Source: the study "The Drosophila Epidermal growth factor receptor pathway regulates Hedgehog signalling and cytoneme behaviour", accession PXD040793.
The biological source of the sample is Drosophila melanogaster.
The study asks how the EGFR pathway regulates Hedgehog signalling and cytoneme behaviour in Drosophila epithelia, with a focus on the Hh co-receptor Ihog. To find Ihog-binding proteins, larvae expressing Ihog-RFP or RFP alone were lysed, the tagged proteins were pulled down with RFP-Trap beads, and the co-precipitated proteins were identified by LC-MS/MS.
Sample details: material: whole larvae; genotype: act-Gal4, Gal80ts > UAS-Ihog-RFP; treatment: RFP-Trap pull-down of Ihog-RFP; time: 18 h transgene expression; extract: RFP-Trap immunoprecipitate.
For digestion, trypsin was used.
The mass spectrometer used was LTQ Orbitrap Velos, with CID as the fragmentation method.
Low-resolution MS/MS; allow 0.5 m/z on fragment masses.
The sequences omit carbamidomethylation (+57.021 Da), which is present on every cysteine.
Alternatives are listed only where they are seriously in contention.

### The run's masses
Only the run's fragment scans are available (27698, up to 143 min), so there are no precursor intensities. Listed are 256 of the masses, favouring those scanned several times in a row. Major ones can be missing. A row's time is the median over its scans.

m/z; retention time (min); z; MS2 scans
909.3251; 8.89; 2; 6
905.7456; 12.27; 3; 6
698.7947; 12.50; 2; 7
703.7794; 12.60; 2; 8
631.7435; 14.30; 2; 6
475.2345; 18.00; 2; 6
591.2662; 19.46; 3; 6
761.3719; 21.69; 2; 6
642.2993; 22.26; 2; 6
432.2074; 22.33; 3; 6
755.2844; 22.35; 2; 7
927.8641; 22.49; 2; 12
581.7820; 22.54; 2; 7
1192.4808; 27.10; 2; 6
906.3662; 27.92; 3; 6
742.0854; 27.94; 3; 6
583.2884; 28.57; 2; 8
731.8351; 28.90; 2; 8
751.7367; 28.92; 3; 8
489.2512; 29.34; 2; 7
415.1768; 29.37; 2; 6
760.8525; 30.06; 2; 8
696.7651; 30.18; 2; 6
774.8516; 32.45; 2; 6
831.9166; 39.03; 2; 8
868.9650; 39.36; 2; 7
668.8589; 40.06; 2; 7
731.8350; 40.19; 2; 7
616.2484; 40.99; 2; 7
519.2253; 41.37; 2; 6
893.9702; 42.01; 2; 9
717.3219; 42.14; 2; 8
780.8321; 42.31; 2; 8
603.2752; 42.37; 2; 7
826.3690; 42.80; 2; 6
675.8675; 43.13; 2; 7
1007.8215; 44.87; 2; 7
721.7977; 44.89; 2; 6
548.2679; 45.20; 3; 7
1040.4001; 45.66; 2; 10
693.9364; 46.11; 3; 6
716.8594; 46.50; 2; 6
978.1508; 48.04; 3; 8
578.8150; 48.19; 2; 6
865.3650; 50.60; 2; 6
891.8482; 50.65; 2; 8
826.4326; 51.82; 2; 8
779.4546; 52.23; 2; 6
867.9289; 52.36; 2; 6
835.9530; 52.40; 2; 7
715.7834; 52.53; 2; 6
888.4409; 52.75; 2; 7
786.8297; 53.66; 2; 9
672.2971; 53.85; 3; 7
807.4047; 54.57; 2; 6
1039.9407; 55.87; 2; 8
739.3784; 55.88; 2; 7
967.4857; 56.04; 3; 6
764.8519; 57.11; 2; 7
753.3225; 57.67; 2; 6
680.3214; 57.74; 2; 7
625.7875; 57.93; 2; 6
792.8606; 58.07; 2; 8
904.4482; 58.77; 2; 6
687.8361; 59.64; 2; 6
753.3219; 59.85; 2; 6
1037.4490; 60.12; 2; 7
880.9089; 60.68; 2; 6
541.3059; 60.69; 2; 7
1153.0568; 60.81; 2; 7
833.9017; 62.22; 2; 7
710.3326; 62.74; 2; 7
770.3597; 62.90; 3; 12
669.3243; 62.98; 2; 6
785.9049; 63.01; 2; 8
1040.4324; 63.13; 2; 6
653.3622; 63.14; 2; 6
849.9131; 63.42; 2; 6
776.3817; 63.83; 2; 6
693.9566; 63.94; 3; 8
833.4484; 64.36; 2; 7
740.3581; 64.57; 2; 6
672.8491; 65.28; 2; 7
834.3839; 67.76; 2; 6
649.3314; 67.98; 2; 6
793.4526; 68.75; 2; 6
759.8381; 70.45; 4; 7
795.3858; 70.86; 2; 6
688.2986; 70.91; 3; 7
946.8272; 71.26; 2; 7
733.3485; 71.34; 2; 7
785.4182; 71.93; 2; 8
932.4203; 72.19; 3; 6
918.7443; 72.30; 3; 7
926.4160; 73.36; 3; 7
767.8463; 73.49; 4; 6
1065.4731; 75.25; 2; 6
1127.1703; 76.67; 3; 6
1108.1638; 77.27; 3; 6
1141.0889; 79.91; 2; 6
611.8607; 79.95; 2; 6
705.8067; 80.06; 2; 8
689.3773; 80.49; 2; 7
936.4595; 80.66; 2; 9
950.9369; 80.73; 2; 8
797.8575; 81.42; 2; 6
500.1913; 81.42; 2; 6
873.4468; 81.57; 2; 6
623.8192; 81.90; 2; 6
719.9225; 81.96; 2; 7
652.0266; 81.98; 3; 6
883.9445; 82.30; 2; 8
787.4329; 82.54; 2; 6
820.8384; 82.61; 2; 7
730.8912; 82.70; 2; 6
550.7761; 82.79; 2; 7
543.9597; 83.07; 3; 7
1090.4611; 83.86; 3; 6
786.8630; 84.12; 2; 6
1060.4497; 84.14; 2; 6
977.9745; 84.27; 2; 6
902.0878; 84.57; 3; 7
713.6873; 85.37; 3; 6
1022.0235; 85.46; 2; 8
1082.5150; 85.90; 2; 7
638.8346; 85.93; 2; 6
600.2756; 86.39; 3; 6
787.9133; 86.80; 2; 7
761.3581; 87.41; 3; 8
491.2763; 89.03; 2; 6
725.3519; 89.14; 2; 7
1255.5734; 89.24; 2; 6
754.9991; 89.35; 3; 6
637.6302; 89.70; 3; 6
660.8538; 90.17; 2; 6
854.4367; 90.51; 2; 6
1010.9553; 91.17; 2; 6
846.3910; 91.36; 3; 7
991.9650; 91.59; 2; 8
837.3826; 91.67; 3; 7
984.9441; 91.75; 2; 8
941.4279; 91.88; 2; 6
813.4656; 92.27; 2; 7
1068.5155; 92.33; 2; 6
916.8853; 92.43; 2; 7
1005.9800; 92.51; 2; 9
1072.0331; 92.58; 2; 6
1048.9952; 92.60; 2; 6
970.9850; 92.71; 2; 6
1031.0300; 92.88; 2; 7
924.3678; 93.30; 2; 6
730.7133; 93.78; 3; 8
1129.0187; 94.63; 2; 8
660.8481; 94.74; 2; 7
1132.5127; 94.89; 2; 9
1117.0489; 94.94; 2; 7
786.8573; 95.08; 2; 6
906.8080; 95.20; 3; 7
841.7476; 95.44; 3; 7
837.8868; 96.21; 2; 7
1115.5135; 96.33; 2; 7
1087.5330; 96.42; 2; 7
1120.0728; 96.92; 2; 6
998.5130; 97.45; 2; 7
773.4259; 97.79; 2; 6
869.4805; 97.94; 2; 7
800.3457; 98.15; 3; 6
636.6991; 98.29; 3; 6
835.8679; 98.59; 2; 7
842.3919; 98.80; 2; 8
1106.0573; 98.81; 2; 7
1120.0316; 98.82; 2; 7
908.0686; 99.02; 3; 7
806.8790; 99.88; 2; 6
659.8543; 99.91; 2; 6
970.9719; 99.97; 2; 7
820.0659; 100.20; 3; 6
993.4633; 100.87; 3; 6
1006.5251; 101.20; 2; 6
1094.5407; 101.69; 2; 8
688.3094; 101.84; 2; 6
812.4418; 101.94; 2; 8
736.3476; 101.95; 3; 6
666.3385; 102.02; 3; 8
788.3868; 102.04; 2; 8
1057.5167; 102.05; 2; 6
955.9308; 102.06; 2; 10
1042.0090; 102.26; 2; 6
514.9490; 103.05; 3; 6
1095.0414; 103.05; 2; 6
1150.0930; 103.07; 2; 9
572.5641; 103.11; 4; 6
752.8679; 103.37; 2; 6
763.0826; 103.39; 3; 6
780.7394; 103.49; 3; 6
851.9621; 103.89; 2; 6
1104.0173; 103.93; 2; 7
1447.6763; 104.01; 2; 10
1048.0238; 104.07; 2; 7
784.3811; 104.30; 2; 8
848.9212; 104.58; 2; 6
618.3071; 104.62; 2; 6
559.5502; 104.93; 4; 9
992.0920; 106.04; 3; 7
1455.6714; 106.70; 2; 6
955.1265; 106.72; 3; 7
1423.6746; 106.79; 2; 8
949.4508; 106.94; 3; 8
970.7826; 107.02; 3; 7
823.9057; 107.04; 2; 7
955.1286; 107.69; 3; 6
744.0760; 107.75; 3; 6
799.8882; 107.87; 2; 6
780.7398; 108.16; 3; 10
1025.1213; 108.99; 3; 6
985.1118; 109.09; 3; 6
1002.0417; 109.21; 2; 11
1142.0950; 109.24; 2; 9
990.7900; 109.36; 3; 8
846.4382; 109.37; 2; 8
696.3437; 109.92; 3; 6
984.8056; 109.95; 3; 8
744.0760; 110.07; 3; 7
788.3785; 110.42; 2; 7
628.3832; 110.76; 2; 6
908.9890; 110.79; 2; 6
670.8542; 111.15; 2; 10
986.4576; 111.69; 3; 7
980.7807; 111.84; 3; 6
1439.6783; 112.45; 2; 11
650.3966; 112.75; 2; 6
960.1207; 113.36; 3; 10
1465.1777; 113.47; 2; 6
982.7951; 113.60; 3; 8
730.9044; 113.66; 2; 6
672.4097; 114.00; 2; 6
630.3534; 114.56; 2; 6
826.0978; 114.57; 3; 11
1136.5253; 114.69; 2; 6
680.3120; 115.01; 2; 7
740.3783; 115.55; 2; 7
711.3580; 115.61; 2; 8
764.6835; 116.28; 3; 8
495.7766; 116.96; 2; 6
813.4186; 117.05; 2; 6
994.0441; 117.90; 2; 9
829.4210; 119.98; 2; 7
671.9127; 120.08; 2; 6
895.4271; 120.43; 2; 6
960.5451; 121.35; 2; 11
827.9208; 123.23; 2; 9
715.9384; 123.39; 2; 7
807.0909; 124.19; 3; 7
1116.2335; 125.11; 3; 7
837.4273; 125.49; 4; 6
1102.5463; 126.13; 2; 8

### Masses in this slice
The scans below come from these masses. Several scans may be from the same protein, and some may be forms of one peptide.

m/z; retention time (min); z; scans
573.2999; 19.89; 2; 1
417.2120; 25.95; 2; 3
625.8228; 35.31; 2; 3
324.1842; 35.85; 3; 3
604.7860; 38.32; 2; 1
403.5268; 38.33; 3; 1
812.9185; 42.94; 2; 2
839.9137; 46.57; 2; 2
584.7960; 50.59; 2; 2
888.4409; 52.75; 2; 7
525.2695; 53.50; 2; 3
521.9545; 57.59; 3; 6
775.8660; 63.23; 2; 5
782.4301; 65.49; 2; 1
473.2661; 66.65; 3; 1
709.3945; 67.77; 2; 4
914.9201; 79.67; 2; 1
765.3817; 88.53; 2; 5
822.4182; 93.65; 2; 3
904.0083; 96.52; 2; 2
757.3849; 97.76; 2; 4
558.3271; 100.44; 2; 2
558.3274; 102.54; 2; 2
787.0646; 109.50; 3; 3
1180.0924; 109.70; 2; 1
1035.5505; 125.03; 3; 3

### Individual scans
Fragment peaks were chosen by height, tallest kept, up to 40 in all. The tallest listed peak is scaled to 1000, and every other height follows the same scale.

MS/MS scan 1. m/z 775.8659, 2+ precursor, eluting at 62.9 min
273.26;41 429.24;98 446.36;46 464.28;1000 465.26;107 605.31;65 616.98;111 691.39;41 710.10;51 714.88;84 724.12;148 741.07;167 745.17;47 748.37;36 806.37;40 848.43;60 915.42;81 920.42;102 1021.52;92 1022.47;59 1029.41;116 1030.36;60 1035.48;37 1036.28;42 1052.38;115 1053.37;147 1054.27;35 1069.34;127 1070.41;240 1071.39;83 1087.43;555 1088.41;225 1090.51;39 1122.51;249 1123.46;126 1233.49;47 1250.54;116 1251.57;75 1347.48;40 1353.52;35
Identified fragments: 464.28 (y4) | 691.39 (y6) | 806.37 (y7) | 920.42 (y8) | 1021.52 (y9) | 1122.51 (y10) | 1250.54 (y11) | 429.24 (b3) | 745.17 (b6) | 1087.43 (b9) | 1347.48 (b11) | 446.36 (y4-H2O) | 1233.49 (y11-NH3) | 616.98 (y11-H2O(2+)) | 1069.34 (b9-H2O) | 1070.41 (b9-NH3) | 465.26 (y4+i) | 1022.47 (y9+i) | 1071.39 (b9-NH3+i) | 1088.41 (b9+i) | 1123.46 (y10+i) | 1251.57 (y11+i)
Putative peptide: NWQTTNDNIPYGK
Probability: 99%
Protein: Interference hedgehog (ihog, Q9VM64)

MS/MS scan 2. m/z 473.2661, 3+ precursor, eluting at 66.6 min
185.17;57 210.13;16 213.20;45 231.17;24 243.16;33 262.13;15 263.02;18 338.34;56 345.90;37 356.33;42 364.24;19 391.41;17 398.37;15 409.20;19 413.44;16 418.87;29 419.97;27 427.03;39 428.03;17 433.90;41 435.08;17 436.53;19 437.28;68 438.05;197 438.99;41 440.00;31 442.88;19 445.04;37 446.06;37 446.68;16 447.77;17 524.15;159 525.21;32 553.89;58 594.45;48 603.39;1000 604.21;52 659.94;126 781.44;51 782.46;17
Identified fragments: 338.34 (y2) | 524.15 (y4) | 553.89 (y9(2+)) | 603.39 (y10(2+)) | 659.94 (y11(2+)) | 213.20 (b2) | 781.44 (b7) | 185.17 (a2) | 525.21 (y4+i) | 782.46 (b7+i)
Putative peptide: VLVRPDTLGEYR
Probability: 99%
Protein: Interference hedgehog (ihog, Q9VM64)

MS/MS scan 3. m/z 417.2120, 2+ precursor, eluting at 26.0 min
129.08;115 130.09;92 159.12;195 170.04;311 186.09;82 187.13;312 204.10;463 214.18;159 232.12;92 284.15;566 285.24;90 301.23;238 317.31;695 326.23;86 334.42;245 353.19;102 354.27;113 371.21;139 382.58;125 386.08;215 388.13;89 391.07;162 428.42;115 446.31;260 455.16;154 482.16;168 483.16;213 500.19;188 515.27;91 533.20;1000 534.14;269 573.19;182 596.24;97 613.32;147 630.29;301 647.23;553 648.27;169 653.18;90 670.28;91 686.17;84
Identified fragments: 204.10 (y2) | 317.31 (y3) | 446.31 (y4) | 533.20 (y5) | 647.23 (y6) | 301.23 (b2) | 388.13 (b3) | 630.29 (b5) | 129.08 (y1-H2O) | 186.09 (y2-H2O) | 515.27 (y5-H2O) | 284.15 (b2-NH3) | 371.21 (b3-NH3) | 500.19 (b4-NH3) | 613.32 (b5-NH3) | 670.28 (b6-NH3) | 534.14 (y5+i) | 648.27 (y6+i)
Putative peptide: WNSELGK
Probability: 99%
Protein: Interference hedgehog (ihog, Q9VM64)

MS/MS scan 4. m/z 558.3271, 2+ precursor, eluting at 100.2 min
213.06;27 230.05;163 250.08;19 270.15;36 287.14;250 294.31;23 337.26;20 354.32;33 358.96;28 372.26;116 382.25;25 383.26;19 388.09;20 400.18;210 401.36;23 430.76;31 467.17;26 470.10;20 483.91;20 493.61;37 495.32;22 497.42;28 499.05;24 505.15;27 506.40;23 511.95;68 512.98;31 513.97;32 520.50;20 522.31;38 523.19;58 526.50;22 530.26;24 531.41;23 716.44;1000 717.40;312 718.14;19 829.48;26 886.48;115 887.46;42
Identified fragments: 294.31 (y2) | 716.44 (y6) | 829.48 (y7) | 886.48 (y8) | 230.05 (b2) | 287.14 (b3) | 400.18 (b4) | 213.06 (b2-NH3) | 270.15 (b3-NH3) | 382.25 (b4-H2O) | 372.26 (a4) | 401.36 (b4+i) | 717.40 (y6+i) | 887.46 (y8+i)
Putative peptide: NDGLPIVIFK
Probability: 99%
Protein: Interference hedgehog (ihog, Q9VM64)

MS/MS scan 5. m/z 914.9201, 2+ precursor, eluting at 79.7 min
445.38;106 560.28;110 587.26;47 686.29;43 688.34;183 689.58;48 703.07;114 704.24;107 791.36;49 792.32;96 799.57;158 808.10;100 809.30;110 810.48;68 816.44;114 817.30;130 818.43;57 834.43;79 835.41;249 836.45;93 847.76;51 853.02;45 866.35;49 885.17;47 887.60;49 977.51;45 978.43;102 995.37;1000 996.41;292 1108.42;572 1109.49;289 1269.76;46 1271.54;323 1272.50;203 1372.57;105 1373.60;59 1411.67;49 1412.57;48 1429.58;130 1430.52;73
Identified fragments: 445.38 (y4) | 560.28 (y5) | 688.34 (y6) | 835.41 (y7) | 995.37 (y8) | 1108.42 (y9) | 1271.54 (y10) | 1372.57 (y11) | 1429.58 (y12) | 834.43 (b8) | 978.43 (y8-NH3) | 1411.67 (y12-H2O) | 799.57 (y14-H2O(2+)) | 816.44 (b8-H2O) | 817.30 (b8-NH3 or y7-H2O) | 836.45 (y7+i) | 996.41 (y8+i) | 1109.49 (y9+i) | 1272.50 (y10+i) | 1373.60 (y11+i) | 1430.52 (y12+i)
Putative peptide: VNDAGTYICFQDNGVR
Probability: 99%
Protein: Interference hedgehog (ihog, Q9VM64)

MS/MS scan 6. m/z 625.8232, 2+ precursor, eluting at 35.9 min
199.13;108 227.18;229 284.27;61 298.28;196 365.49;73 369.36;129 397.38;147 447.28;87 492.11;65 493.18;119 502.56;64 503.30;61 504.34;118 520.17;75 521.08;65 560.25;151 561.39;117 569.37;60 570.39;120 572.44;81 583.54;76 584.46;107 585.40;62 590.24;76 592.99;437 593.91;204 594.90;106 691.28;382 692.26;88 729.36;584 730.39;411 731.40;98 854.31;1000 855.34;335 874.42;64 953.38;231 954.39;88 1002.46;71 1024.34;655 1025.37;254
Identified fragments: 691.28 (y6) | 854.31 (y7) | 953.38 (y8) | 1024.34 (y9) | 569.37 (y10(2+)) | 227.18 (b2) | 298.28 (b3) | 397.38 (b4) | 560.25 (b5) | 199.13 (a2) | 369.36 (a4) | 692.26 (y6+i) | 855.34 (y7+i) | 954.39 (y8+i) | 1025.37 (y9+i)
Putative peptide: ILAVYSNNDNK
Probability: 99%
Protein: Interference hedgehog (ihog, Q9VM64)

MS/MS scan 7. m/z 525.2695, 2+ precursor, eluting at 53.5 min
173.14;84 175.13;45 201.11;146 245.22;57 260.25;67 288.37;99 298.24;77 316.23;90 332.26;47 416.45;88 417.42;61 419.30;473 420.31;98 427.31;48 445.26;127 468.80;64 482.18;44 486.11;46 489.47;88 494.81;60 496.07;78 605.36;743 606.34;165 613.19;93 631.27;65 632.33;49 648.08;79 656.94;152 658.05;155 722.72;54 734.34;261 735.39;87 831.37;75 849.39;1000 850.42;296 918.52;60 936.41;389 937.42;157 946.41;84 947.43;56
Identified fragments: 175.13 (y1) | 288.37 (y2) | 419.30 (y3) | 605.36 (y5) | 734.34 (y6) | 849.39 (y7) | 936.41 (y8) | 468.80 (y8(2+)) | 201.11 (b2) | 316.23 (b3) | 445.26 (b4) | 631.27 (b6) | 831.37 (y7-H2O) | 416.45 (y7-H2O(2+)) | 918.52 (y8-H2O) | 298.24 (b3-H2O) | 427.31 (b4-H2O) | 173.14 (a2) | 420.31 (y3+i) | 606.34 (y5+i) | 735.39 (y6+i) | 850.42 (y7+i) | 937.42 (y8+i)
Putative peptide: LSDESVMLR
Probability: 99%
Protein: Interference hedgehog (ihog, Q9VM64)

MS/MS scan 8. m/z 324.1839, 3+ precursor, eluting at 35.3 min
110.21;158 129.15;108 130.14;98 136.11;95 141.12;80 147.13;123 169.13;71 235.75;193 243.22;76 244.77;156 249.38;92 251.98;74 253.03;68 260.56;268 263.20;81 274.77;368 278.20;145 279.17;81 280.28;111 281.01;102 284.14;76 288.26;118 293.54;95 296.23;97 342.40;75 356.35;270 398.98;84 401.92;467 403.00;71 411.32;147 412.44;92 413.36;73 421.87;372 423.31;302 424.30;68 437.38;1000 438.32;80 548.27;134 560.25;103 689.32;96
Identified fragments: 147.13 (y1) | 423.31 (y3) | 560.25 (y4) | 281.01 (y4(2+)) | 689.32 (y5) | 401.92 (y6(2+)) | 437.38 (y7(2+)) | 169.13 (b2) | 411.32 (b4) | 548.27 (b5) | 274.77 (b5(2+)) | 356.35 (b6(2+)) | 129.15 (y1-H2O) | 243.22 (y2-NH3) | 141.12 (a2) | 110.21 (immonium H) | 136.11 (immonium Y) | 424.30 (y3+i)
Putative peptide: PALEHYIK
Probability: 99%
Protein: Interference hedgehog (ihog, Q9VM64)

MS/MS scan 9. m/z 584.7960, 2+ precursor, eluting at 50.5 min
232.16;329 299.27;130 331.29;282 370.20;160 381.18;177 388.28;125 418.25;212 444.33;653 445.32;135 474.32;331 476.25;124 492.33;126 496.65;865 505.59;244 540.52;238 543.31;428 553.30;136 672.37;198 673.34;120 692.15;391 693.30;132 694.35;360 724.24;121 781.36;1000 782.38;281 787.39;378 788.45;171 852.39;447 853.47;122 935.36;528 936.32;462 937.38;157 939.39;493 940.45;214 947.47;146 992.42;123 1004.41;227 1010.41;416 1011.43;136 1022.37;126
Identified fragments: 331.29 (y3) | 418.25 (y4) | 694.35 (y6) | 781.36 (y7) | 852.39 (y8) | 939.39 (y9) | 1010.41 (y10) | 388.28 (b5) | 1022.37 (b11) | 992.42 (y10-H2O) | 370.20 (b5-H2O) | 1004.41 (b11-H2O) | 782.38 (y7+i) | 853.47 (y8+i) | 940.45 (y9+i) | 1011.43 (y10+i)
Putative peptide: SAASASEFSALK
Probability: 99%
Protein: Interference hedgehog (ihog, Q9VM64)

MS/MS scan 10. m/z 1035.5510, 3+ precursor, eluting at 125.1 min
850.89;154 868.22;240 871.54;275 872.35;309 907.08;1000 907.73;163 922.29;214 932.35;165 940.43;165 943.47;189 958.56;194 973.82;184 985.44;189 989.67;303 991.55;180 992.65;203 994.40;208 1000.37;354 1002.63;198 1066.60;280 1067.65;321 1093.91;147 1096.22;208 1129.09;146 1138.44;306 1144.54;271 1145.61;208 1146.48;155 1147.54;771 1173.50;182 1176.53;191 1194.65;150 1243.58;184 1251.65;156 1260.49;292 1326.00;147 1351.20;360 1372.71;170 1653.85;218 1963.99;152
Identified fragments: 871.54 (y9) | 958.56 (y10) | 1144.54 (y11) | 1243.58 (y12) | 868.22 (y17(2+)) | 989.67 (y20(2+)) | 1066.60 (y22(2+)) | 1372.71 (y27(2+)) | 940.43 (y19(2+) or y10-H2O) | 1145.61 (y11+i)
Putative peptide: EGSSLLLLCPGVGSPPPTVVWSSPDVVGAVK
Probability: 90%
Protein: Interference hedgehog (ihog, Q9VM64)

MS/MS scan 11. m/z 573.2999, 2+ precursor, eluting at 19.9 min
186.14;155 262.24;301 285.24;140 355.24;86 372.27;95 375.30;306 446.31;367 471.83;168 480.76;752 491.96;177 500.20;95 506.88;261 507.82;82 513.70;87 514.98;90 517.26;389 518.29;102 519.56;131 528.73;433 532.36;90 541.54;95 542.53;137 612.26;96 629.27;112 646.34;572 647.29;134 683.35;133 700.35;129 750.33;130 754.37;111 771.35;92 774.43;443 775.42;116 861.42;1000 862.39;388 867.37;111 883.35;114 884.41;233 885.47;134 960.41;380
Identified fragments: 262.24 (y2) | 375.30 (y3) | 446.31 (y4) | 517.26 (y5) | 646.34 (y6) | 774.43 (y7) | 861.42 (y8) | 960.41 (y9) | 480.76 (y9(2+)) | 186.14 (b2) | 285.24 (b3) | 372.27 (b4) | 500.20 (b5) | 629.27 (b6) | 700.35 (b7) | 771.35 (b8) | 884.41 (b9) | 355.24 (b4-NH3) | 612.26 (b6-NH3) | 683.35 (b7-NH3) | 754.37 (b8-NH3) | 867.37 (b9-NH3) | 518.29 (y5+i) | 647.29 (y6+i) | 775.42 (y7+i) | 862.39 (y8+i) | 885.47 (b9+i)
Putative peptide: ANVSQEAAISR
Probability: 99%
Protein: Interference hedgehog (ihog, Q9VM64)

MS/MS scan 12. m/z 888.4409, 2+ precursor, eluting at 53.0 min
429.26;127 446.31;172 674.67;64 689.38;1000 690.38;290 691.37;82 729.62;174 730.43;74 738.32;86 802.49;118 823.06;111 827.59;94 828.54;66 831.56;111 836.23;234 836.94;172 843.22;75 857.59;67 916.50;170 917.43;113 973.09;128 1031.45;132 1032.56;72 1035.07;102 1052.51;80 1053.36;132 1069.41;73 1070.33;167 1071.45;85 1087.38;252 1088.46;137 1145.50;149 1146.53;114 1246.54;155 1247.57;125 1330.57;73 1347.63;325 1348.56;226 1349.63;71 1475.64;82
Compared with scan 1, the neutral mass is about 225.15 Da heavier. Shared peaks include scan 1's b9. Moved by the same mass: scan 1's y4 to 689.38 (y6 here), y6 to 916.50 (y8 here), y7 to 1031.45 (y9 here), y8 to 1145.50 (y10 here), y9 to 1246.54 (y11 here).
Identified fragments: 689.38 (y6) | 802.49 (y7) | 916.50 (y8) | 1031.45 (y9) | 1145.50 (y10) | 1246.54 (y11) | 1347.63 (y12) | 674.67 (y12(2+)) | 1475.64 (y13) | 738.32 (y13(2+)) | 831.56 (y14(2+)) | 1087.38 (b9) | 843.22 (b7-NH3) | 1069.41 (b9-H2O) | 1070.33 (b9-NH3) | 429.26 (y4 or b3) | 690.38 (y6+i) | 917.43 (y8+i) | 1032.56 (y9+i) | 1071.45 (b9-NH3+i) | 1088.46 (b9+i) | 1146.53 (y10+i) | 1247.57 (y11+i) | 1348.56 (y12+i)
Putative peptide: NWQTTNDNIPYGKPK
Probability: 99%
Protein: Interference hedgehog (ihog, Q9VM64)

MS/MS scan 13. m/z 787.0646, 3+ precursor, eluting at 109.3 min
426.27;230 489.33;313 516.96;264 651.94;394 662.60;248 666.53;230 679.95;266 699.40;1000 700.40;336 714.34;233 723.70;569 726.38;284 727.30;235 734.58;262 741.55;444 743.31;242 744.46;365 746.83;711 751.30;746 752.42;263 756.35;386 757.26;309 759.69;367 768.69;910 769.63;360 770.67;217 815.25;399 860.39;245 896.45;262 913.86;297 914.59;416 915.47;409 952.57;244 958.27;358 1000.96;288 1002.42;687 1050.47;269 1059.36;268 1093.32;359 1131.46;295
Identified fragments: 489.33 (y3) | 699.40 (y5) | 1002.42 (y8) | 1131.46 (y9) | 723.70 (y12(2+)) | 1059.36 (y19(2+)) | 815.25 (b8) | 914.59 (b9) | 1093.32 (b20(2+)) | 896.45 (b9-H2O) | 700.40 (y5+i)
Putative peptide: LELASTSLVDAQESESPLQWR
Probability: 90%
Protein: Interference hedgehog (ihog, Q9VM64)

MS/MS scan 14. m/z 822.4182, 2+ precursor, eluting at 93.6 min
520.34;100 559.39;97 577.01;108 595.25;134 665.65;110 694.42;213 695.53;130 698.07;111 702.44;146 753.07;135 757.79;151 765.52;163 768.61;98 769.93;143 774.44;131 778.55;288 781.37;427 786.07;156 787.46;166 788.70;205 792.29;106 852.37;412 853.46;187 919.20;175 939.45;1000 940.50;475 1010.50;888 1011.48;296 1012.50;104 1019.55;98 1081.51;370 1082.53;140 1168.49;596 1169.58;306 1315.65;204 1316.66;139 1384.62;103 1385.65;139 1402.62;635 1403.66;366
Compared with scan 9, this peptide measures about 475.24 Da heavier. The peaks in common include scan 9's y6, y7, y8, y9 and y10.
Identified fragments: 694.42 (y6) | 781.37 (y7) | 852.37 (y8) | 939.45 (y9) | 1010.50 (y10) | 1081.51 (y11) | 1168.49 (y12) | 1315.65 (y13) | 1402.62 (y14) | 792.29 (b8) | 1384.62 (b14) | 1385.65 (y14-NH3) | 774.44 (b8-H2O) | 853.46 (y8+i) | 940.50 (y9+i) | 1011.48 (y10+i) | 1082.53 (y11+i) | 1169.58 (y12+i) | 1316.66 (y13+i) | 1403.66 (y14+i)
Putative peptide: LQSFSAASASEFSALK
Probability: 99%
Protein: Interference hedgehog (ihog, Q9VM64)

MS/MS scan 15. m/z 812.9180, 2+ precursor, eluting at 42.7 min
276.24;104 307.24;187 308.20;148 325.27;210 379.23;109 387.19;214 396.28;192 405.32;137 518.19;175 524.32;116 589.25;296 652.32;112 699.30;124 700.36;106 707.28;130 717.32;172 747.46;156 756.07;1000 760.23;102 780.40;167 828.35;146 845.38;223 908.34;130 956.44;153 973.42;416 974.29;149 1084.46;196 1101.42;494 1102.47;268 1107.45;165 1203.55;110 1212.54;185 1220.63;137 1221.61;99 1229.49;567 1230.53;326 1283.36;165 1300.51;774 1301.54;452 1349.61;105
Identified fragments: 276.24 (y2) | 405.32 (y3) | 518.19 (y4) | 589.25 (y5) | 717.32 (y6) | 845.38 (y7) | 973.42 (y8) | 1101.42 (y9) | 1229.49 (y10) | 1300.51 (y11) | 707.28 (y12(2+)) | 756.07 (y13(2+)) | 325.27 (b3) | 396.28 (b4) | 524.32 (b5) | 652.32 (b6) | 780.40 (b7) | 908.34 (b8) | 1107.45 (b10) | 1220.63 (b11) | 1349.61 (b12) | 387.19 (y3-H2O) | 699.30 (y6-H2O) | 828.35 (y7-NH3) | 956.44 (y8-NH3) | 1084.46 (y9-NH3) | 1212.54 (y10-NH3) | 307.24 (b3-H2O) | 379.23 (b4-NH3) | 1203.55 (b11-NH3) | 974.29 (y8+i) | 1102.47 (y9+i) | 1221.61 (b11+i) | 1230.53 (y10+i) | 1301.54 (y11+i)
Putative peptide: NPLAQQQQQALEEK
Probability: 99%
Protein: Interference hedgehog (ihog, Q9VM64)

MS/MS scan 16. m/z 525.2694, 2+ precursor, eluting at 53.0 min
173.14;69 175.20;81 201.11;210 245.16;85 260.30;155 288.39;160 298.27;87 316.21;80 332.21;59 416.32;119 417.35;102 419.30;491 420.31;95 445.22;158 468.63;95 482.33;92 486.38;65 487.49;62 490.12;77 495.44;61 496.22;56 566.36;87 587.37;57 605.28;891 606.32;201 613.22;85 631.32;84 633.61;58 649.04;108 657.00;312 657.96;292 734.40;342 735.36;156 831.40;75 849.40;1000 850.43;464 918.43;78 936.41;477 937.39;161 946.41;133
Same precursor as scan 7. Recurring here: that scan's b6, y1, y3, y5, y6, y7, y8 and y8(2+).
Identified fragments: 175.20 (y1) | 419.30 (y3) | 605.28 (y5) | 734.40 (y6) | 849.40 (y7) | 936.41 (y8) | 468.63 (y8(2+)) | 201.11 (b2) | 316.21 (b3) | 445.22 (b4) | 631.32 (b6) | 587.37 (y5-H2O) | 831.40 (y7-H2O) | 416.32 (y7-H2O(2+)) | 918.43 (y8-H2O) | 298.27 (b3-H2O) | 613.22 (b6-H2O) | 173.14 (a2) | 420.31 (y3+i) | 606.32 (y5+i) | 735.36 (y6+i) | 850.43 (y7+i) | 937.39 (y8+i)
Putative peptide: LSDESVMLR
Probability: 99%
Protein: Interference hedgehog (ihog, Q9VM64)

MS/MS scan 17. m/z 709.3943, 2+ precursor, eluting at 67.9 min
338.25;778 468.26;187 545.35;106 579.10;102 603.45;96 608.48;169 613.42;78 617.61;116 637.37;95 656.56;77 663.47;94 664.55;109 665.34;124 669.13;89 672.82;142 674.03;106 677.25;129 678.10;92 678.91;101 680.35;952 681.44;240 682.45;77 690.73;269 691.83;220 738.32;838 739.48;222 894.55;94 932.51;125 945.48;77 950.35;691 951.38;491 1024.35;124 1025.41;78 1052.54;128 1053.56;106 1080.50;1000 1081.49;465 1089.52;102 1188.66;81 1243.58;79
Identified fragments: 338.25 (y2) | 637.37 (y5) | 738.32 (y6) | 950.35 (y8) | 603.45 (y10(2+)) | 468.26 (b4) | 680.35 (b6) | 894.55 (b8) | 1080.50 (b10) | 1243.58 (b11) | 1089.52 (y9-NH3) | 613.42 (b11-H2O(2+)) | 1052.54 (a10) | 681.44 (b6+i) | 739.48 (y6+i) | 951.38 (y8+i) | 1081.49 (b10+i)
Putative peptide: VLVRPDTLGEYR
Probability: 99%
Protein: Interference hedgehog (ihog, Q9VM64)

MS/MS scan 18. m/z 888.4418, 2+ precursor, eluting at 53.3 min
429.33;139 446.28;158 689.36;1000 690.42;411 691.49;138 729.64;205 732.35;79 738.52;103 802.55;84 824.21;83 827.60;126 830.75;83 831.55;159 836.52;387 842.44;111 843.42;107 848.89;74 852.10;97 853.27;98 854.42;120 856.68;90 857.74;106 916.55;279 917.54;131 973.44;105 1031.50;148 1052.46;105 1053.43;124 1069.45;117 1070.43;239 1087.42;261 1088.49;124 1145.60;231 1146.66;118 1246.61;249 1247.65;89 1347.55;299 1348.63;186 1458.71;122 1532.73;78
Same precursor as scan 12 and at about the same time. The peaks in common include that scan's y6, y7, y8, y9, y10, y11, y13(2+) and y14(2+).
Identified fragments: 429.33 (y4) | 689.36 (y6) | 802.55 (y7) | 916.55 (y8) | 1031.50 (y9) | 1145.60 (y10) | 1246.61 (y11) | 738.52 (y13(2+)) | 831.55 (y14(2+)) | 1087.42 (b9) | 1347.55 (b11) | 1532.73 (b13) | 1458.71 (y13-NH3) | 1069.45 (b9-H2O) | 1070.43 (b9-NH3) | 690.42 (y6+i) | 917.54 (y8+i) | 1088.49 (b9+i) | 1146.66 (y10+i) | 1247.65 (y11+i) | 1348.63 (b11+i)
Putative peptide: NWQTTNDNIPYGKPK
Probability: 99%
Protein: Interference hedgehog (ihog, Q9VM64)

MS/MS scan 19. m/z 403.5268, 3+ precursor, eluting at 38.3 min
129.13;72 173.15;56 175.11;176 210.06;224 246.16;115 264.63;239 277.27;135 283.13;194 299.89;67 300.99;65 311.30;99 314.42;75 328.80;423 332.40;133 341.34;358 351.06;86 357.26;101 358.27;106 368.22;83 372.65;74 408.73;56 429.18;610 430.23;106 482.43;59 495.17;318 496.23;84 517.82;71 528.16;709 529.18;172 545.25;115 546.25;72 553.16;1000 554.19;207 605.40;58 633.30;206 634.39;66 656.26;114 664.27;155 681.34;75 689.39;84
Identified fragments: 175.11 (y1) | 246.16 (y2) | 553.16 (y4) | 277.27 (y4(2+)) | 681.34 (y5) | 341.34 (y5(2+)) | 429.18 (b4) | 528.16 (b5) | 264.63 (b5(2+)) | 656.26 (b6) | 328.80 (b6(2+)) | 408.73 (b7(2+)) | 482.43 (b8(2+)) | 517.82 (b9(2+)) | 664.27 (y5-NH3) | 430.23 (b4+i) | 529.18 (b5+i) | 554.19 (y4+i)
Putative peptide: HAGYVQCFAR
Probability: 99%
Protein: Interference hedgehog (ihog, Q9VM64)

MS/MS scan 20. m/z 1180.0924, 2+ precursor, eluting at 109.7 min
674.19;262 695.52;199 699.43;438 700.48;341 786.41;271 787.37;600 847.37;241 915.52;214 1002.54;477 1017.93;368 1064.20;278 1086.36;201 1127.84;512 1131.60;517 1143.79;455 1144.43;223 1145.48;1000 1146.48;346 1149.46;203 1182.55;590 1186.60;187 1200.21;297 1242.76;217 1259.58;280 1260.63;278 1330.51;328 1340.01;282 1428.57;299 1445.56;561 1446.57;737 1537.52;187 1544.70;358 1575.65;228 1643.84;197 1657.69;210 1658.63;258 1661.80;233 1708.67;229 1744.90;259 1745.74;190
Same neutral mass as scan 13, at another charge and at about the same time. Recurring here: that scan's y5, y8 and y9.
Identified fragments: 699.43 (y5) | 786.41 (y6) | 915.52 (y7) | 1002.54 (y8) | 1131.60 (y9) | 1259.58 (y10) | 1330.51 (y11) | 1445.56 (y12) | 1544.70 (y13) | 1657.69 (y14) | 1744.90 (y15) | 1428.57 (y12-NH3) | 1643.84 (b16-NH3) | 674.19 (a7) | 1260.63 (y10+i) | 1658.63 (y14+i) | 1745.74 (y15+i)
Putative peptide: LELASTSLVDAQESESPLQWR
Probability: 99%
Protein: Interference hedgehog (ihog, Q9VM64)

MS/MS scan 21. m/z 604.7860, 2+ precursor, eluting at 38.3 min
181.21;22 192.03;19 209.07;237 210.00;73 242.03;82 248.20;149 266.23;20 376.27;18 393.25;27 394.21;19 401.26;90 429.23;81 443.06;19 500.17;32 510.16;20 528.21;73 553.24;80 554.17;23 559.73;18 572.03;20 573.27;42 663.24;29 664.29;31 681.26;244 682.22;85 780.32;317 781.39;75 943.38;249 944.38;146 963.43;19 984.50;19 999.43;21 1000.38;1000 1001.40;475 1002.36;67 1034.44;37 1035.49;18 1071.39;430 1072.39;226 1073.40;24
Same neutral mass as scan 19, at another charge and at about the same time. Recurring here: that scan's b4, b5, y4 and y5.
Identified fragments: 393.25 (y3) | 553.24 (y4) | 681.26 (y5) | 780.32 (y6) | 943.38 (y7) | 1000.38 (y8) | 1071.39 (y9) | 209.07 (b2) | 266.23 (b3) | 429.23 (b4) | 528.21 (b5) | 963.43 (b8) | 1034.44 (b9) | 663.24 (y5-H2O) | 664.29 (y5-NH3) | 248.20 (b3-H2O) | 510.16 (b5-H2O) | 181.21 (a2) | 401.26 (a4) | 554.17 (y4+i) | 682.22 (y5+i) | 781.39 (y6+i) | 944.38 (y7+i) | 1001.40 (y8+i) | 1035.49 (b9+i) | 1072.39 (y9+i)
Putative peptide: HAGYVQCFAR
Probability: 99%
Protein: Interference hedgehog (ihog, Q9VM64)

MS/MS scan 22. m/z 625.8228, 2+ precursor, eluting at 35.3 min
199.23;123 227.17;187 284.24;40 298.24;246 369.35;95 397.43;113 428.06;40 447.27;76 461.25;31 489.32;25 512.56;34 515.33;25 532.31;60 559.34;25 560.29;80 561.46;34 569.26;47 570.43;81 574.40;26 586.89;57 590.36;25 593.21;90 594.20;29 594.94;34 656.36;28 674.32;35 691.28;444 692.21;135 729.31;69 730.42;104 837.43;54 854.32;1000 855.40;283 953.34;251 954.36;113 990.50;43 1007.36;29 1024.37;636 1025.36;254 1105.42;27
The same precursor as scan 6. Recurring here: scan 6's b3, b4, b5, y6, y7, y8, y9 and y10(2+).
Identified fragments: 691.28 (y6) | 854.32 (y7) | 953.34 (y8) | 1024.37 (y9) | 569.26 (y10(2+)) | 227.17 (b2) | 298.24 (b3) | 397.43 (b4) | 560.29 (b5) | 990.50 (b9) | 674.32 (y6-NH3) | 837.43 (y7-NH3) | 1007.36 (y9-NH3) | 199.23 (a2) | 369.35 (a4) | 532.31 (a5) | 561.46 (b5+i) | 692.21 (y6+i) | 855.40 (y7+i) | 954.36 (y8+i) | 1025.36 (y9+i)
Putative peptide: ILAVYSNNDNK
Probability: 99%
Protein: Interference hedgehog (ihog, Q9VM64)

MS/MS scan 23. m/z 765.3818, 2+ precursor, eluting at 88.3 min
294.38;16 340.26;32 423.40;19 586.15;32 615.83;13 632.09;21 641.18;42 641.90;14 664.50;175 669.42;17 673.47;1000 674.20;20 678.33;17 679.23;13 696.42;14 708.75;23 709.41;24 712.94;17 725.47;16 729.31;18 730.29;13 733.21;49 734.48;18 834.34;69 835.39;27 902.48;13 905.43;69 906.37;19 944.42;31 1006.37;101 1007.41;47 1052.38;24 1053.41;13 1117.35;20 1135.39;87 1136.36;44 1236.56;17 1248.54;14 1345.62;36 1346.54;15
Identified fragments: 586.15 (y4) | 733.21 (y5) | 834.34 (y6) | 905.43 (y7) | 1006.37 (y8) | 1135.39 (y9) | 1345.62 (y11) | 673.47 (y11(2+)) | 708.75 (y12(2+)) | 944.42 (b9) | 1236.56 (b11) | 664.50 (y11-H2O(2+)) | 835.39 (y6+i) | 906.37 (y7+i) | 1007.41 (y8+i) | 1136.36 (y9+i) | 1346.54 (y11+i)
Putative peptide: IAPLETATM(+15.99)YEFK
Probability: 99%
Protein: Interference hedgehog (ihog, Q9VM64)

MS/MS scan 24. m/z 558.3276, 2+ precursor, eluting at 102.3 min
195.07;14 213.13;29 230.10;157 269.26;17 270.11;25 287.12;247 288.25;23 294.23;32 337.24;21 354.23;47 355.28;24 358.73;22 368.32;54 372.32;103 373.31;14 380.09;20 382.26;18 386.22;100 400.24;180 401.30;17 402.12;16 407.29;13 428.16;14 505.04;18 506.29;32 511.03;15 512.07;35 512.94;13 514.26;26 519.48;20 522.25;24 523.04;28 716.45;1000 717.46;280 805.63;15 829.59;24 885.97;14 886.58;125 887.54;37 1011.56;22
Same precursor as scan 4, but 2 min later. Recurring here: that scan's b2, b3, b4, y2, y6, y7 and y8.
Identified fragments: 294.23 (y2) | 407.29 (y3) | 506.29 (y4) | 716.45 (y6) | 358.73 (y6(2+)) | 829.59 (y7) | 886.58 (y8) | 230.10 (b2) | 287.12 (b3) | 400.24 (b4) | 213.13 (b2-NH3) | 270.11 (b3-NH3) | 372.32 (a4) | 401.30 (b4+i) | 717.46 (y6+i) | 887.54 (y8+i)
Putative peptide: NDGLPIVIFK
Probability: 99%
Protein: Interference hedgehog (ihog, Q9VM64)

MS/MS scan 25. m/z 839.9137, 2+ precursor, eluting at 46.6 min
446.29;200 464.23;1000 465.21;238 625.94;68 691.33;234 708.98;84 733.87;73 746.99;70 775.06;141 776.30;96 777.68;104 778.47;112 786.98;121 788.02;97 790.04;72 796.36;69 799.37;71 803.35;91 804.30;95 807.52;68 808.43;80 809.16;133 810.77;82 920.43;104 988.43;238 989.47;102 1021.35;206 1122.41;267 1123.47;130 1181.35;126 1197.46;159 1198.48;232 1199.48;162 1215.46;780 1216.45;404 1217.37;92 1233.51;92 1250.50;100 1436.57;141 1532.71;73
Relative to scan 1, the neutral mass is about 128.10 Da heavier. The peaks in common include scan 1's y4, y6, y8, y9, y10 and y11. Shifted by that mass: that scan's b9 to 1215.46 (b10 here).
Identified fragments: 464.23 (y4) | 691.33 (y6) | 920.43 (y8) | 1021.35 (y9) | 1122.41 (y10) | 1250.50 (y11) | 625.94 (y11(2+)) | 1436.57 (y12) | 988.43 (b8) | 1215.46 (b10) | 1233.51 (y11-NH3) | 1197.46 (b10-H2O) | 1198.48 (b10-NH3) | 465.21 (y4+i) | 989.47 (b8+i) | 1123.47 (y10+i) | 1199.48 (b10-NH3+i) | 1216.45 (b10+i)
Putative peptide: KNWQTTNDNIPYGK
Probability: 99%
Protein: Interference hedgehog (ihog, Q9VM64)

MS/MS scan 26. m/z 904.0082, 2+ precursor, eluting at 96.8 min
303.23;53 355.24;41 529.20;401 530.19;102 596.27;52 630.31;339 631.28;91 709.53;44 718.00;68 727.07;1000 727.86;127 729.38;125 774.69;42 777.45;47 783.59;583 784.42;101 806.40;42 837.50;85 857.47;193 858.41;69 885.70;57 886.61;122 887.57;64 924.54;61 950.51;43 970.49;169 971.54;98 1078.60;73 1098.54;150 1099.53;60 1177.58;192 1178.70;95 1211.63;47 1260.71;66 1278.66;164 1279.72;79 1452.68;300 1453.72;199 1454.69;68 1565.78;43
Identified fragments: 303.23 (y2) | 529.20 (y4) | 630.31 (y5) | 729.38 (y6) | 857.47 (y7) | 970.49 (y8) | 1098.54 (y9) | 1211.63 (y10) | 1452.68 (y13) | 727.07 (y13(2+)) | 1565.78 (y14) | 783.59 (y14(2+)) | 355.24 (b3) | 596.27 (b6) | 709.53 (b7) | 837.50 (b8) | 950.51 (b9) | 1078.60 (b10) | 1177.58 (b11) | 1278.66 (b12) | 718.00 (y13-H2O(2+)) | 1260.71 (b12-H2O) | 530.19 (y4+i) | 631.28 (y5+i) | 858.41 (y7+i) | 971.54 (y8+i) | 1099.53 (y9+i) | 1178.70 (b11+i) | 1279.72 (b12+i) | 1453.72 (y13+i)
Putative peptide: IQLPGSLQLQVTPEQR
Probability: 99%
Protein: Interference hedgehog (ihog, Q9VM64)

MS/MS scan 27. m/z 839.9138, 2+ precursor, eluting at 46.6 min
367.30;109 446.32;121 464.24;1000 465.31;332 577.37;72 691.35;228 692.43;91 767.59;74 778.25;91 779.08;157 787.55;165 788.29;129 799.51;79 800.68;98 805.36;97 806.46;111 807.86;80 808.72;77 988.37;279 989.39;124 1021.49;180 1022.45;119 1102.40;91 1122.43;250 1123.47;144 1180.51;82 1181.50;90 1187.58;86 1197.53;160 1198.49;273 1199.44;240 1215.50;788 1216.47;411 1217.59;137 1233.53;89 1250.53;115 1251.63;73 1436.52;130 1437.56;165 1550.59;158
The same precursor as scan 25 and at about the same time. The peaks in common include that scan's b8, b10, y4, y6, y9, y10, y11 and y12.
Identified fragments: 367.30 (y3) | 464.24 (y4) | 577.37 (y5) | 691.35 (y6) | 806.46 (y7) | 1021.49 (y9) | 1122.43 (y10) | 1250.53 (y11) | 1436.52 (y12) | 1550.59 (y13) | 988.37 (b8) | 1102.40 (b9) | 1215.50 (b10) | 446.32 (y4-H2O) | 788.29 (y7-H2O) | 1233.53 (y11-NH3) | 1197.53 (b10-H2O) | 1198.49 (b10-NH3) | 1187.58 (a10) | 465.31 (y4+i) | 692.43 (y6+i) | 989.39 (b8+i) | 1022.45 (y9+i) | 1123.47 (y10+i) | 1199.44 (b10-NH3+i) | 1216.47 (b10+i) | 1251.63 (y11+i)
Putative peptide: KNWQTTNDNIPYGK
Probability: 99%
Protein: Interference hedgehog (ihog, Q9VM64)

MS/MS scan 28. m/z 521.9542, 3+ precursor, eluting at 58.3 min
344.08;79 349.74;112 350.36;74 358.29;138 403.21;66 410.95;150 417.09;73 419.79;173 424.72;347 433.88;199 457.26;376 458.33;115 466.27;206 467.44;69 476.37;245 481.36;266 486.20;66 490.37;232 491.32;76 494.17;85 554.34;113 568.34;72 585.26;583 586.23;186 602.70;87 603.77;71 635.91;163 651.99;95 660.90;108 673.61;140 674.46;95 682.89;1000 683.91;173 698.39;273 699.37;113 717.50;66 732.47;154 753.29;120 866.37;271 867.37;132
Identified fragments: 358.29 (y3) | 457.26 (y4) | 585.26 (y5) | 698.39 (y6) | 349.74 (y6(2+)) | 753.29 (b8) | 866.37 (b9) | 433.88 (b9(2+)) | 490.37 (b10(2+)) | 554.34 (b11(2+)) | 660.90 (b13(2+)) | 568.34 (y5-NH3) | 476.37 (y9-H2O(2+)) | 424.72 (b9-H2O(2+)) | 481.36 (b10-H2O(2+)) | 651.99 (b13-H2O(2+)) | 458.33 (y4+i) | 586.23 (y5+i) | 699.37 (y6+i) | 867.37 (b9+i)
Putative peptide: LGEHSAGTLLQVNPK
Probability: 99%
Protein: Interference hedgehog (ihog, Q9VM64)

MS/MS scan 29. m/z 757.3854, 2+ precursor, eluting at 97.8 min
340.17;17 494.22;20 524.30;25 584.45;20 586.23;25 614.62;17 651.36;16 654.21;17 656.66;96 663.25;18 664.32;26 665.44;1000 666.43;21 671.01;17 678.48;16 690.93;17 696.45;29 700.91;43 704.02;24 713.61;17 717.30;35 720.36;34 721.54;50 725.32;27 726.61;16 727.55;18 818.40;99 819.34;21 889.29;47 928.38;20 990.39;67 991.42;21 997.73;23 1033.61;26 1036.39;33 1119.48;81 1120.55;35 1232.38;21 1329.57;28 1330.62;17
Against scan 23, this peptide measures about 15.99 Da lighter. Shared peaks include scan 23's y4. Moved by the same mass: that scan's y5 to 717.30, y6 to 818.40, y7 to 889.29, y8 to 990.39, y9 to 1119.48.
Identified fragments: 586.23 (y4) | 717.30 (y5) | 818.40 (y6) | 889.29 (y7) | 990.39 (y8) | 1119.48 (y9) | 1329.57 (y11) | 665.44 (y11(2+)) | 700.91 (y12(2+)) | 524.30 (b5) | 696.45 (b7) | 656.66 (y11-H2O(2+) or y11-NH3(2+)) | 819.34 (y6+i) | 991.42 (y8+i) | 1120.55 (y9+i) | 1330.62 (y11+i)
Putative peptide: IAPLETATMYEFK
Probability: 99%
Protein: Interference hedgehog (ihog, Q9VM64)

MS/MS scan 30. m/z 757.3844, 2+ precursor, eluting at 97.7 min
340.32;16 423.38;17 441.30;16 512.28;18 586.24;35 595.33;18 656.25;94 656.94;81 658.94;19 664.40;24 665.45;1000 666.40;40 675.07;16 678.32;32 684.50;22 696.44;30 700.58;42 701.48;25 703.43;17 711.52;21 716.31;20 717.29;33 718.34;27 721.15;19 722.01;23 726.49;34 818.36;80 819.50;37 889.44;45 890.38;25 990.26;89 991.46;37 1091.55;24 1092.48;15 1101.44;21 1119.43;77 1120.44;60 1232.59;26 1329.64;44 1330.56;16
Same precursor as scan 29 and at about the same time. The peaks in common include scan 29's y4, y5, y6, y7, y8, y9, y11 and y11(2+).
Identified fragments: 586.24 (y4) | 717.29 (y5) | 818.36 (y6) | 889.44 (y7) | 990.26 (y8) | 1119.43 (y9) | 1232.59 (y10) | 1329.64 (y11) | 665.45 (y11(2+)) | 696.44 (b7) | 1091.55 (b10) | 1101.44 (y9-H2O) | 656.25 (y11-H2O(2+)) | 678.32 (b7-H2O) | 819.50 (y6+i) | 890.38 (y7+i) | 1092.48 (b10+i) | 1120.44 (y9+i) | 1330.56 (y11+i)
Putative peptide: IAPLETATMYEFK
Probability: 99%
Protein: Interference hedgehog (ihog, Q9VM64)

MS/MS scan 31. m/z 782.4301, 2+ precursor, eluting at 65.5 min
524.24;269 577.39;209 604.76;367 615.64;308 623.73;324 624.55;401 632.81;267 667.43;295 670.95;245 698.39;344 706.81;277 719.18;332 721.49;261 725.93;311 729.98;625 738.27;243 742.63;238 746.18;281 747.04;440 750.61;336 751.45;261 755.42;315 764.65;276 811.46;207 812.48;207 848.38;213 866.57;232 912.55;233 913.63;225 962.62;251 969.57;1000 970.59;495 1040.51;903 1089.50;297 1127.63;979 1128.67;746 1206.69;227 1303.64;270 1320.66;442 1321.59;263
Identified fragments: 698.39 (y6) | 811.46 (y7) | 912.55 (y8) | 969.57 (y9) | 1040.51 (y10) | 1127.63 (y11) | 632.81 (y12(2+)) | 725.93 (y14(2+)) | 524.24 (b5) | 1206.69 (b12) | 1320.66 (b13) | 577.39 (b6-H2O) | 848.38 (b9-H2O) | 1089.50 (b11-H2O) | 1303.64 (b13-NH3) | 970.59 (y9+i) | 1128.67 (y11+i) | 1321.59 (b13+i)
Putative peptide: LGEHSAGTLLQVNPK
Probability: 99%
Protein: Interference hedgehog (ihog, Q9VM64)

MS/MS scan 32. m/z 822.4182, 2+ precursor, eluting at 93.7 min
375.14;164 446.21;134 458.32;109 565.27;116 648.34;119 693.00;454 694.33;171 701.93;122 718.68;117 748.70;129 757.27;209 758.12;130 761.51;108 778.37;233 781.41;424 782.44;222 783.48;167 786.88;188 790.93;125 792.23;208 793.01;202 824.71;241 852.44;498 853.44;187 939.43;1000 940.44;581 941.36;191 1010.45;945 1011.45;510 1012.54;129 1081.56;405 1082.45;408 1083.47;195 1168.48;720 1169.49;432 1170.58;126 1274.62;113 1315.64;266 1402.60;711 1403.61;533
Same precursor as scan 14 and at about the same time. The peaks in common include scan 14's y7, y8, y9, y10, y11, y12, y13 and y14.
Identified fragments: 565.27 (y5) | 694.33 (y6) | 781.41 (y7) | 852.44 (y8) | 939.43 (y9) | 1010.45 (y10) | 1081.56 (y11) | 1168.48 (y12) | 1315.64 (y13) | 1402.60 (y14) | 701.93 (y14(2+)) | 792.23 (b8) | 458.32 (b4-H2O) | 782.44 (y7+i) | 853.44 (y8+i) | 940.44 (y9+i) | 1011.45 (y10+i) | 1169.49 (y12+i) | 1403.61 (y14+i)
Putative peptide: LQSFSAASASEFSALK
Probability: 99%
Protein: Interference hedgehog (ihog, Q9VM64)

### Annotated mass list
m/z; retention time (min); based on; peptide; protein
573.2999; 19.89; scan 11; ANVSQEAAISR; ihog
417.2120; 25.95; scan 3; WNSELGK; ihog
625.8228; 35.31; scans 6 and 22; ILAVYSNNDNK; ihog
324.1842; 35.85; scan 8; PALEHYIK; ihog
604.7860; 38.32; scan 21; HAGYVQCFAR; ihog
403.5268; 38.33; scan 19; HAGYVQCFAR; ihog
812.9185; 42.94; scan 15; NPLAQQQQQALEEK; ihog
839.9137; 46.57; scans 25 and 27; KNWQTTNDNIPYGK; ihog
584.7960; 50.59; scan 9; SAASASEFSALK; ihog
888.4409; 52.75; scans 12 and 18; NWQTTNDNIPYGKPK; ihog
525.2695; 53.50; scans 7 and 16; LSDESVMLR; ihog
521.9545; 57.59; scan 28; LGEHSAGTLLQVNPK; ihog
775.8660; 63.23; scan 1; NWQTTNDNIPYGK; ihog
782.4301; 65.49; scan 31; LGEHSAGTLLQVNPK; ihog
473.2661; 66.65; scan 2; VLVRPDTLGEYR; ihog
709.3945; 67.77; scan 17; VLVRPDTLGEYR; ihog
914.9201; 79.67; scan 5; VNDAGTYICFQDNGVR; ihog
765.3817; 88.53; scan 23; IAPLETATM(+15.99)YEFK; ihog
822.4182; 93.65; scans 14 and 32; LQSFSAASASEFSALK; ihog
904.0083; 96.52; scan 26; IQLPGSLQLQVTPEQR; ihog
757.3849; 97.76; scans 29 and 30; IAPLETATMYEFK; ihog
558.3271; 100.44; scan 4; NDGLPIVIFK; ihog
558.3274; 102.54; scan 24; NDGLPIVIFK; ihog
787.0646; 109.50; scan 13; LELASTSLVDAQESESPLQWR; ihog
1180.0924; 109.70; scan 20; LELASTSLVDAQESESPLQWR; ihog
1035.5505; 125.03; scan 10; EGSSLLLLCPGVGSPPPTVVWSSPDVVGAVK; ihog

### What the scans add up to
- Scans 1, 2, 3, 4, 5, 6, 7, 8, 9, 10, 11, 12, 13, 14, 15, 16, 17, 18, 19, 20, 21, 22, 23, 24, 25, 26, 27, 28, 29, 30, 31 and 32: 20 peptides of Interference hedgehog (ihog, Q9VM64). These scans cover residues 107-117, 120-131, 148-168, 237-252, 274-304, 322-345, 414-423, 426-440, 476-484, 490-499, 509-531, 550-560, 641-669 and 777-790 of its 886 residues.